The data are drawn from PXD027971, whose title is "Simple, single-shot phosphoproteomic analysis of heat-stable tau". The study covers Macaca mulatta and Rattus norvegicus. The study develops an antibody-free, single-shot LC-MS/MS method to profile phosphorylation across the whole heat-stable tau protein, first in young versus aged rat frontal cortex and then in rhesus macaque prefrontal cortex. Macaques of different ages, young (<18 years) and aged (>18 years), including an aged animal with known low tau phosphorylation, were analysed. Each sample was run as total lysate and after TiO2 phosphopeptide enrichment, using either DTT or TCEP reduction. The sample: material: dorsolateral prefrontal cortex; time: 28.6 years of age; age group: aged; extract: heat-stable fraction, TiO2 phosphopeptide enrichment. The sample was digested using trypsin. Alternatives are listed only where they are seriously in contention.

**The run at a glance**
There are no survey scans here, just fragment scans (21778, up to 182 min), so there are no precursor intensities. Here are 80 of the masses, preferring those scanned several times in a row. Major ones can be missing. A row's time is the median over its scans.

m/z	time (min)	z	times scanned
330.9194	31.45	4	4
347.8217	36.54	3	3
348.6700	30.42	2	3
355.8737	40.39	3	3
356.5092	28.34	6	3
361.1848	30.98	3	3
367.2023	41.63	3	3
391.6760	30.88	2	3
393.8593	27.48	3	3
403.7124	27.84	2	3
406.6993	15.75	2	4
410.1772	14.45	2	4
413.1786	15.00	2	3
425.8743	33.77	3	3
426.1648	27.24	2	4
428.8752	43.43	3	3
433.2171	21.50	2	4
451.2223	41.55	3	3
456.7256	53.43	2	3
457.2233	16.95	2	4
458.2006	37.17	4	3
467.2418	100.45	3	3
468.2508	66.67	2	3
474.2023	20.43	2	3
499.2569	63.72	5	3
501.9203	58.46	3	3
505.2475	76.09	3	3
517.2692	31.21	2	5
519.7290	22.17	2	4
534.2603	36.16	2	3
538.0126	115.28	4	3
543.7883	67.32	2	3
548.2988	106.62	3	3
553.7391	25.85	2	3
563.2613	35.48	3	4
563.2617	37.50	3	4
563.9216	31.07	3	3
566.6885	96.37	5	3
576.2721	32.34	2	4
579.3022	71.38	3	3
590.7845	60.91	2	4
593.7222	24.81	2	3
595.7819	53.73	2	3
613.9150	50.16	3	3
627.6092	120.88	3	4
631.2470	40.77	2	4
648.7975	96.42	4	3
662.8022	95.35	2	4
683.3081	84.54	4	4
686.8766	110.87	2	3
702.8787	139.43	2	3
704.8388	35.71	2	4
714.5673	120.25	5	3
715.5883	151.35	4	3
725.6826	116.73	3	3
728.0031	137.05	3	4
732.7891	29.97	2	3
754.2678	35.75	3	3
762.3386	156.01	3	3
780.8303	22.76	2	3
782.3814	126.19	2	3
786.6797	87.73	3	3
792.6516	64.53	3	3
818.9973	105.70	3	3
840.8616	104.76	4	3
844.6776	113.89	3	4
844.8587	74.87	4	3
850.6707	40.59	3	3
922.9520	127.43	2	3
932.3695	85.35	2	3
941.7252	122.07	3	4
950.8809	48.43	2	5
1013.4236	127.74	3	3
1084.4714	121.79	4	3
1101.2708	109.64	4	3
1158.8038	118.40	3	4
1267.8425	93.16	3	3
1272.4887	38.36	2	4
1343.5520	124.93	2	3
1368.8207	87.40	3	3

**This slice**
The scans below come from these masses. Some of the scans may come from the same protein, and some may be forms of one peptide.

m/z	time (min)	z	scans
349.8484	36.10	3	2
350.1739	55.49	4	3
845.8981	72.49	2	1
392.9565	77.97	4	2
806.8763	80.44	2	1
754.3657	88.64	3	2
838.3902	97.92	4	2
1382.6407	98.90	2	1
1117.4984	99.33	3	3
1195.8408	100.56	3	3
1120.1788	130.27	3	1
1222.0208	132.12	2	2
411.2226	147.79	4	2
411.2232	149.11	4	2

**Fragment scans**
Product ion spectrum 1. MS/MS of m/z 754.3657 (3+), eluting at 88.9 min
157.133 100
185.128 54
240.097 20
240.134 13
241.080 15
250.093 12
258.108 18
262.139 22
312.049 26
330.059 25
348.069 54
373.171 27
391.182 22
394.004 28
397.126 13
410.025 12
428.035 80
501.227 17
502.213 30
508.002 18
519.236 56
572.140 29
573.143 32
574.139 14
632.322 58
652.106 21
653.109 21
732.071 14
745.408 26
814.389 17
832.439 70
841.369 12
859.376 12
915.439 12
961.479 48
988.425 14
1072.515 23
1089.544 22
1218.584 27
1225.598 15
Candidates:
  ALEEKDQTQEQESLLQEDK - 0.99
Fragment ions:
262.139 y2
391.182 y3
519.236 y4
632.322 y5
745.408 y6
832.439 y7
961.479 y8
1089.544 y9
1218.584 y10
185.128 b2
814.389 b7
915.439 b8
373.171 y3-H2O
501.227 y4-H2O
502.213 y4-NH3
1072.515 y9-NH3
157.133 a2
240.097 int(QE-H2O)
258.108 int(QE)

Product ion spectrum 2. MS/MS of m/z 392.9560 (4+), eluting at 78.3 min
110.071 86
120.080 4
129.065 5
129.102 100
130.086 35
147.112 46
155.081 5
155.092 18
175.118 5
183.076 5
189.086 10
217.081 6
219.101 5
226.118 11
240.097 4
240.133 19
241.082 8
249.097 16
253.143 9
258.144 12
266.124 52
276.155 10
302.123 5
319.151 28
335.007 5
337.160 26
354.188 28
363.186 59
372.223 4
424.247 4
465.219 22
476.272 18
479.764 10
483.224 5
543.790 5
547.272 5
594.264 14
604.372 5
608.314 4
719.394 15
Candidates:
  HQAQEQKDKISEK - 0.99
Fragment ions:
147.112 y1
276.155 y2
363.186 y3
476.272 y4
604.372 y5
719.394 y6
424.247 y7++
266.124 b2
337.160 b3
465.219 b4
594.264 b5
483.224 b8++
547.272 b9++
129.102 y1-H2O
130.086 y1-NH3
258.144 y2-H2O
479.764 y8-NH3++
543.790 y9-H2O++
608.314 y10-NH3++
249.097 b2-NH3
319.151 b3-H2O
189.086 int(SE-CO)
217.081 int(SE)
372.223 int(KDK)
110.071 imm. H

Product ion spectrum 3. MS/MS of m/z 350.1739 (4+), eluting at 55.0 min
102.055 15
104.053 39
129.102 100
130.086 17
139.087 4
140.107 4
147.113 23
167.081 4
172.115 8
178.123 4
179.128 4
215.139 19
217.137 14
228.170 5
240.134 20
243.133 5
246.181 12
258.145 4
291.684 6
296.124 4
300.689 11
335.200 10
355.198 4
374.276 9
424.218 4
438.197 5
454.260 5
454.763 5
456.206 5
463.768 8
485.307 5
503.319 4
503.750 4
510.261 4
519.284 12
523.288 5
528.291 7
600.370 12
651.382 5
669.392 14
Candidates:
  MLEEKS[Phospho]PEKVK - 0.99
Fragment ions:
147.113 y1
246.181 y2
374.276 y3
503.319 y4
600.370 y5
300.689 y5++
129.102 y1-H2O
130.086 y1-NH3
228.170 y2-H2O
179.128 y3-NH3++
485.307 y4-H2O
291.684 y5-H2O++
669.392 y6-H3PO4
335.200 y6-H3PO4++
463.768 y8-H3PO4++
503.750 y8-H2O++
528.291 y9-H3PO4++
217.137 a2
215.139 int(LE-CO)
240.134 int(EK-H2O)
243.133 int(LE)
258.145 int(EK)
355.198 int(PEK)
102.055 imm. E
104.053 imm. M

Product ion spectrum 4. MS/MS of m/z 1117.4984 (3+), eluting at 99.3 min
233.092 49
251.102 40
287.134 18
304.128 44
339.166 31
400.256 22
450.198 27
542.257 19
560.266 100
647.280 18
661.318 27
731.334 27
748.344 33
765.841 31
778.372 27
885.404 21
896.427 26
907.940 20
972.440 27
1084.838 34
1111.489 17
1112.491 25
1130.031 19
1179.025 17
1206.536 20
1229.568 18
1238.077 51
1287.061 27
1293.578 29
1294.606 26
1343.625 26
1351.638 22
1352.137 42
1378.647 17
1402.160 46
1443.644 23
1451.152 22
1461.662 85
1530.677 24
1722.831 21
Candidates:
  YSAQTNITDESLDRKSPASSFSHST[Phospho]PSGN[Deamidated]GK - 0.85
Fragment ions:
560.266 y6
1179.025 y22++
1287.061 y24++
1451.152 y27++
251.102 b2
450.198 b4
778.372 b7
1722.831 b15
542.257 y6-H2O
1443.644 y15-H3PO4
1530.677 y16-H3PO4
765.841 y16-H3PO4++
907.940 y18-H3PO4++
1130.031 y22-H3PO4++
1238.077 y24-H3PO4++
1294.606 y25-H3PO4++
1351.638 y26-H3PO4++
1402.160 y27-H3PO4++
233.092 b2-H2O
304.128 b3-H2O
647.280 b6-H2O
896.427 b16-H2O++
1084.838 precursor-H3PO4+++
1111.489 precursor-H2O+++
287.134 int(SAQ)
1352.137 y26-H3PO4++ isotope

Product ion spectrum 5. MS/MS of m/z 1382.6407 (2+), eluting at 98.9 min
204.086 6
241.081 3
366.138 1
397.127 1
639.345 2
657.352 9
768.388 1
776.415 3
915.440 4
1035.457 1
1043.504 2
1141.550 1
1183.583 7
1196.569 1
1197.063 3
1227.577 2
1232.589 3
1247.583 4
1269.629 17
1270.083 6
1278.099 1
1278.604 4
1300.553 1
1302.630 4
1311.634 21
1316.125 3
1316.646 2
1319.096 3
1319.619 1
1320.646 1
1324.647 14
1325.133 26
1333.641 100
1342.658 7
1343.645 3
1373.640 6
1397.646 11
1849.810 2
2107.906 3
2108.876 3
Candidates:
  GQDVVQEWRETS[Phospho]PTREEPVGEQK - 0.85
Fragment ions:
657.352 y6
915.440 y8
1269.629 y11
1232.589 y20++
1227.577 b10
1849.810 b15
2107.906 b17
639.345 y6-H2O
768.388 y7-H2O
1183.583 y20-H3PO4++
1397.646 b12-H3PO4
1196.569 b21-H3PO4++
1300.553 b22-H2O++
1333.641 precursor-H3PO4++
1373.640 precursor-H2O++
1197.063 b21-H3PO4++ isotope

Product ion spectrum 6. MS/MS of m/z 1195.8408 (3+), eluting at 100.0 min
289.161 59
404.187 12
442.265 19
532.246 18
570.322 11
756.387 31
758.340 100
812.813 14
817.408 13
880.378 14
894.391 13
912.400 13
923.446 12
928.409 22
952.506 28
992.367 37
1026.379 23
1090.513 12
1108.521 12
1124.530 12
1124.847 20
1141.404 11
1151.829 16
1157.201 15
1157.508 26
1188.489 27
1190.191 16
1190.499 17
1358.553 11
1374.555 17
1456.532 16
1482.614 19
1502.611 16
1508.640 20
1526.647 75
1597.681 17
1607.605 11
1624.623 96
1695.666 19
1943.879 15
Candidates:
  ETS[Phospho]PTREEPVGEQKELAPAWEDTS[Phospho]PEQDNR - 0.65
  ET[Phospho]SPTREEPVGEQKELAPAWEDTS[Phospho]PEQDNR - 0.10
  ETSPT[Phospho]REEPVGEQKELAPAWEDTS[Phospho]PEQDNR - 0.05
Fragment ions for the leading candidate:
289.161 y2
404.187 y3
532.246 y4
758.340 y6
1026.379 y8
1141.404 y9
1456.532 y11
1624.623 y13
812.813 y13++
1695.666 y14
1190.499 y20++
928.409 y8-H3PO4
1358.553 y11-H3PO4
1526.647 y13-H3PO4
1607.605 y13-NH3
1597.681 y14-H3PO4
912.400 b8-H3PO4
992.367 b8-H2O
1108.521 b10-H3PO4
1188.489 b10-H2O
1374.555 b12-H2O
1502.611 b13-H2O
880.378 b15-H2O++
1943.879 b17-H2O
442.265 int(KELA)

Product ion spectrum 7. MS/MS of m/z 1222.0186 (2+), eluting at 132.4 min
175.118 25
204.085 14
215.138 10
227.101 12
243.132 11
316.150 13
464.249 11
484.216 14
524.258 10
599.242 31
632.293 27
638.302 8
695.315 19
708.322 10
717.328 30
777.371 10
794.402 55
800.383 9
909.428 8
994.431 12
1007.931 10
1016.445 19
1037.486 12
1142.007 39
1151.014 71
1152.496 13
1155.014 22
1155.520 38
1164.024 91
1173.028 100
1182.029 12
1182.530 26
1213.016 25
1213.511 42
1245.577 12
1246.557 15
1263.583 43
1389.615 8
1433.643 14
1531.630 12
Candidates:
  ELAPAWEDTS[Phospho]PEQDNRYWR - 0.98
Fragment ions:
175.118 y1
524.258 y3
794.402 y5
909.428 y6
1037.486 y7
1263.583 y9
632.293 y9++
1531.630 y11
243.132 b2
777.371 y5-NH3
1245.577 y9-H2O
1246.557 y9-NH3
1433.643 y11-H3PO4
717.328 y11-H3PO4++
1016.445 y16-H3PO4++
464.249 b5-H2O
215.138 a2
1173.028 precursor-H3PO4++
1213.016 precursor-H2O++
1213.511 precursor-NH3++
227.101 int(PE)
484.216 int(PAWE)
599.242 int(PAWED)

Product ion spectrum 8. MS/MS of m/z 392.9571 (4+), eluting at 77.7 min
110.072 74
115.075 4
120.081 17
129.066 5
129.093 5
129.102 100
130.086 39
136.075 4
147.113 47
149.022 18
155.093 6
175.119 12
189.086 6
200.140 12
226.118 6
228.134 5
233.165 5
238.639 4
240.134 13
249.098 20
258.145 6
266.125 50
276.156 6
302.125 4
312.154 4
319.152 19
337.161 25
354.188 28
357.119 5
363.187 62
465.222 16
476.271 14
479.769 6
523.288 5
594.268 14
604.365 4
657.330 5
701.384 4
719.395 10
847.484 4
The same precursor as scan 2. Shared peaks include scan 2's b4, b5, y1, y2, y3, y4, y5 and y6.
Candidates:
  HQAQEQKDKISEK - 0.99
Fragment ions:
147.113 y1
276.156 y2
363.187 y3
476.271 y4
238.639 y4++
604.365 y5
719.395 y6
847.484 y7
266.125 b2
337.161 b3
465.222 b4
594.268 b5
129.102 y1-H2O
130.086 y1-NH3
258.145 y2-H2O
701.384 y6-H2O
249.098 b2-NH3
319.152 b3-H2O
110.072 imm. H

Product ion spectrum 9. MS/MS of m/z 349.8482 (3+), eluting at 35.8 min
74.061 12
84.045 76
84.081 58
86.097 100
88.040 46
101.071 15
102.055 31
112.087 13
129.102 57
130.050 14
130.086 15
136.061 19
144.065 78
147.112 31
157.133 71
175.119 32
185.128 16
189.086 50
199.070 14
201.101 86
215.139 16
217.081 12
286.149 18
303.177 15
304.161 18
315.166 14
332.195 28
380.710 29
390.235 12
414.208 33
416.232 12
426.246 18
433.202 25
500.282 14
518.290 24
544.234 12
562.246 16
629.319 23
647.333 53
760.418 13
Candidates:
  DTALEQKDK - 0.99
Fragment ions:
147.112 y1
74.061 y1++
390.235 y3
518.290 y4
647.333 y5
760.418 y6
380.710 y6++
416.232 y7++
217.081 b2
129.102 y1-H2O
130.086 y1-NH3
500.282 y4-H2O
629.319 y5-H2O
315.166 y5-H2O++
199.070 b2-H2O
88.040 a1
189.086 a2
84.045 imm. E-H2O
84.081 imm. K-NH3
86.097 imm. L/I
101.071 imm. Q
102.055 imm. E

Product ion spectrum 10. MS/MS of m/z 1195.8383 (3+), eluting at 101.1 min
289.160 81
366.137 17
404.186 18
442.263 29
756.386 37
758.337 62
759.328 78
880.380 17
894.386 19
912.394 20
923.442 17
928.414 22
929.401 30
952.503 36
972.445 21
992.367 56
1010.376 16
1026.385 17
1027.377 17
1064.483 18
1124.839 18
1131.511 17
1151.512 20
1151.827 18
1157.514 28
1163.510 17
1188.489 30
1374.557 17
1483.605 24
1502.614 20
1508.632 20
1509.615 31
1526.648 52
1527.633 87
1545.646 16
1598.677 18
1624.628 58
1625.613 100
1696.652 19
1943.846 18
Candidates:
  ETS[Phospho]PTREEPVGEQKELAPAWEDTS[Phospho]PEQDNR - 0.40
  ETS[Phospho]PTREEPVGEQKELAPAWEDT[Phospho]SPEQDNR - 0.05
  ET[Phospho]SPTREEPVGEQKELAPAWEDTS[Phospho]PEQDNR - 0.05
  ETSPT[Phospho]REEPVGEQKELAPAWEDTS[Phospho]PEQDNR - 0.05
Fragment ions for the leading candidate:
289.160 y2
404.186 y3
758.337 y6
1026.385 y8
1624.628 y13
1010.376 b8
1527.633 b26++
928.414 y8-H3PO4
1526.648 y13-H3PO4
912.394 b8-H3PO4
992.367 b8-H2O
1188.489 b10-H2O
1374.557 b12-H2O
1502.614 b13-H2O
880.380 b15-H2O++
1943.846 b17-H2O
972.445 b17-H2O++
442.263 int(KELA)

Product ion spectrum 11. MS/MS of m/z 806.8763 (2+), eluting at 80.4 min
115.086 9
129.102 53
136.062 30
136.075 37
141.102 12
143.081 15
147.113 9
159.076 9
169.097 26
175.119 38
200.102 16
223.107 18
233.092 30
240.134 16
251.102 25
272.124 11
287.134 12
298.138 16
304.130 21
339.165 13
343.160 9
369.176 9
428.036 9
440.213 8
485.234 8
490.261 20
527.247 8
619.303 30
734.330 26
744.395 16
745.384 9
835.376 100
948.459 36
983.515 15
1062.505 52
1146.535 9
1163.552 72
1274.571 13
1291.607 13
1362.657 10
Candidates:
  YSAQTNITDESLDR - 0.99
Fragment ions:
175.119 y1
490.261 y4
619.303 y5
734.330 y6
835.376 y7
948.459 y8
1062.505 y9
1163.552 y10
1291.607 y11
1362.657 y12
251.102 b2
1146.535 y10-NH3
233.092 b2-H2O
304.130 b3-H2O
223.107 a2
159.076 int(SA)
200.102 int(AQ)
287.134 int(SAQ)
136.075 imm. Y

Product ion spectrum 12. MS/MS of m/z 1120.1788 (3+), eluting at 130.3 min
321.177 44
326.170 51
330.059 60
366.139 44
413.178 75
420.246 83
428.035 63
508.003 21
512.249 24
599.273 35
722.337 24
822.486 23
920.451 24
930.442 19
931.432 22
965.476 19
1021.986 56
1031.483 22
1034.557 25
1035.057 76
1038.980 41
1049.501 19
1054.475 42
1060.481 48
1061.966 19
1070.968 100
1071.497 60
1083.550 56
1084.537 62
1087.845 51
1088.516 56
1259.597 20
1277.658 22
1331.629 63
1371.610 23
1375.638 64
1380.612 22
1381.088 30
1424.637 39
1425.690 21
Candidates:
  WPEVSPEDTQSLSLSEES[Phospho]PSKETSLDVSSK - 0.40
  WPEVSPEDTQSLSLS[Phospho]EESPSKETSLDVSSK - 0.05
  WPEVSPEDTQSLS[Phospho]LSEESPSKETSLDVSSK - 0.05
Fragment ions for the leading candidate:
321.177 y3
420.246 y4
965.476 y9
1277.658 y12
1380.612 y25++
413.178 b3
512.249 b4
599.273 b5
1331.629 y25-H3PO4++
1371.610 y25-H2O++
326.170 int(PEV)

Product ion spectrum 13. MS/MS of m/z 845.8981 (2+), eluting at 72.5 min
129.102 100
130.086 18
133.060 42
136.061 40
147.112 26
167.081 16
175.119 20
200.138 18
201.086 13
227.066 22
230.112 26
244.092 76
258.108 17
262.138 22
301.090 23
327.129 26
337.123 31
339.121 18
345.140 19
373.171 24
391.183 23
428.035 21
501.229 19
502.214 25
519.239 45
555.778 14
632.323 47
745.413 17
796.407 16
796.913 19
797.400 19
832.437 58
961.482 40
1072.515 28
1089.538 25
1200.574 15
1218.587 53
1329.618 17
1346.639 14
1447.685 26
Relative to scan 1, the neutral mass is about 570.29 Da lighter. Shared peaks include scan 1's y3, y4, y5, y6, y7, y8, y9 and y10. Shifted by that mass: scan 1's b7 to 244.092 (b2 here), b8 to 345.140 (b3 here).
Candidates:
  DQTQEQESLLQEDK - 0.90
Fragment ions:
147.112 y1
262.138 y2
391.183 y3
519.239 y4
632.323 y5
745.413 y6
832.437 y7
961.482 y8
1089.538 y9
1218.587 y10
1346.639 y11
1447.685 y12
244.092 b2
345.140 b3
129.102 y1-H2O
130.086 y1-NH3
373.171 y3-H2O
501.229 y4-H2O
502.214 y4-NH3
1072.515 y9-NH3
1200.574 y10-H2O
1329.618 y11-NH3
227.066 b2-NH3
327.129 b3-H2O
230.112 int(QT)
258.108 int(QE)

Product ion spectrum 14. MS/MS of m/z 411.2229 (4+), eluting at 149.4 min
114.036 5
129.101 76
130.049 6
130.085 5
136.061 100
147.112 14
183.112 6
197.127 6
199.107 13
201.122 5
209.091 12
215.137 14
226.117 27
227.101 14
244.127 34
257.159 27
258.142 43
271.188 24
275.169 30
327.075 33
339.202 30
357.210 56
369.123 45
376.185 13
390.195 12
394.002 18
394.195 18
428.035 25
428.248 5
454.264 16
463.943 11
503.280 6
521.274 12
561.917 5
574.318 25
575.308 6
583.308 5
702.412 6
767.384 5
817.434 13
Candidates:
  DKIPEEIDKALDQK - 0.99
Fragment ions:
147.112 y1
275.169 y2
390.195 y3
503.280 y4
574.318 y5
702.412 y6
817.434 y7
244.127 b2
357.210 b3
454.264 b4
583.308 b5
129.101 y1-H2O
130.085 y1-NH3
257.159 y2-H2O
258.142 y2-NH3
521.274 y9-H2O++
226.117 b2-H2O
227.101 b2-NH3
339.202 b3-H2O
428.248 int(IDKA)

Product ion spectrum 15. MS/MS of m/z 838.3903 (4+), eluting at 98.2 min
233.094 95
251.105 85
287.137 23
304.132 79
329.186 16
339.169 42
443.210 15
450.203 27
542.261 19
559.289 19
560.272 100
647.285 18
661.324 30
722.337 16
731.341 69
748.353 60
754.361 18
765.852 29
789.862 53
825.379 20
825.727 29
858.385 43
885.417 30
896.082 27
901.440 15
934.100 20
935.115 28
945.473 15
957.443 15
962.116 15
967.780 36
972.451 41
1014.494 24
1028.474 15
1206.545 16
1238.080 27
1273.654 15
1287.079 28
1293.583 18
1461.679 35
Same neutral mass as scan 4, at another charge. A modification may sit on another residue here, which would move the fragments between the two sites. Shared peaks include that scan's b2, b4, y6 and y24++.
Candidates:
  YSAQTNITDES[Phospho]LDRKSPASSFSHSTPSGN[Deamidated]GK - 0.55
Fragment ions:
560.272 y6
661.324 y7
748.353 y8
885.417 y9
443.210 y9++
972.451 y10
1206.545 y12
1293.583 y13
647.285 y13++
1461.679 y15
731.341 y15++
1287.079 y24++
858.385 y24+++
896.082 y25+++
934.100 y26+++
967.780 y27+++
251.105 b2
450.203 b4
542.261 y6-H2O
722.337 y15-H2O++
765.852 y16-H2O++
1238.080 y24-H3PO4++
233.094 b2-H2O
304.132 b3-H2O
287.137 int(SAQ)
329.186 int(TNI)

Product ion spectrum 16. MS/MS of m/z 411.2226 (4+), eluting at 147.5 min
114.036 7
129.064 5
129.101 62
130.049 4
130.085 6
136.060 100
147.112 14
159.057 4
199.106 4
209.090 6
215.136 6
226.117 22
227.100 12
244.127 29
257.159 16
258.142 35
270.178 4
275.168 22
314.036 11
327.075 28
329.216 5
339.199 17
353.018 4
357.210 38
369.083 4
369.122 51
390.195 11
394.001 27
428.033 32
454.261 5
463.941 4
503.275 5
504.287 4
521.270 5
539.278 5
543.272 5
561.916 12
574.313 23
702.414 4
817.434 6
Same precursor as scan 14, but 2 min earlier. The peaks in common include that scan's b4, y1, y2, y3, y4, y5, y6 and y7.
Candidates:
  DKIPEEIDKALDQK - 0.99
Fragment ions:
147.112 y1
275.168 y2
390.195 y3
503.275 y4
574.313 y5
702.414 y6
817.434 y7
244.127 b2
357.210 b3
454.261 b4
129.101 y1-H2O
130.085 y1-NH3
257.159 y2-H2O
258.142 y2-NH3
226.117 b2-H2O
227.100 b2-NH3
339.199 b3-H2O
329.216 a3

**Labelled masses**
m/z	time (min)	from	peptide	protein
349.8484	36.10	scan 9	DTALEQKDK	Microtubule associated protein 1A (G7MX09)
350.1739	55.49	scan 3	MLEEKS[Phospho]PEKVK	Microtubule associated protein 1A (G7MX09)
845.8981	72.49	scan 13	DQTQEQESLLQEDK	Microtubule associated protein 1A (G7MX09)
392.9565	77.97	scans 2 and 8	HQAQEQKDKISEK	Microtubule associated protein 1A (G7MX09)
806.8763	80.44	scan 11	YSAQTNITDESLDR	Microtubule associated protein 1A (G7MX09)
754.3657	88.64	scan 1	ALEEKDQTQEQESLLQEDK	Microtubule associated protein 1A (G7MX09)
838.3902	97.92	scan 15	YSAQTNITDES[Phospho]LDRKSPASSFSHSTPSGN[Deamidated]GK (uncertain)	Microtubule associated protein 1A (G7MX09), if the peptide is right
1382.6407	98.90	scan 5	GQDVVQEWRETS[Phospho]PTREEPVGEQK	Microtubule associated protein 1A (G7MX09)
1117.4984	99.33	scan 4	YSAQTNITDESLDRKSPASSFSHST[Phospho]PSGN[Deamidated]GK	Microtubule associated protein 1A (G7MX09)
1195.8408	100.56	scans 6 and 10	ETS[Phospho]PTREEPVGEQKELAPAWEDTS[Phospho]PEQDNR (site uncertain)	Microtubule associated protein 1A (G7MX09)
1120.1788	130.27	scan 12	WPEVSPEDTQSLSLSEES[Phospho]PSKETSLDVSSK (only a guess)	Microtubule associated protein 1A (G7MX09), if the peptide is right
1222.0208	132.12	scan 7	ELAPAWEDTS[Phospho]PEQDNRYWR	Microtubule associated protein 1A (G7MX09)
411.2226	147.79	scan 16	DKIPEEIDKALDQK	Microtubule associated protein 1A (G7MX09)
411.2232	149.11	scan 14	DKIPEEIDKALDQK	Microtubule associated protein 1A (G7MX09)

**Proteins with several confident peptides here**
- Scans 1, 2, 3, 4, 5, 6, 7, 8, 9, 11, 13, 14 and 16: 11 peptides of Microtubule associated protein 1A (EGK_17426, G7MX09). These scans cover residues 1511-1541, 1658-1666, 1770-1783, 1815-1827, 1852-1870, 1876-1886 and 1924-1965 of its 2992 residues. Scans 10, 12 and 15 may belong here too.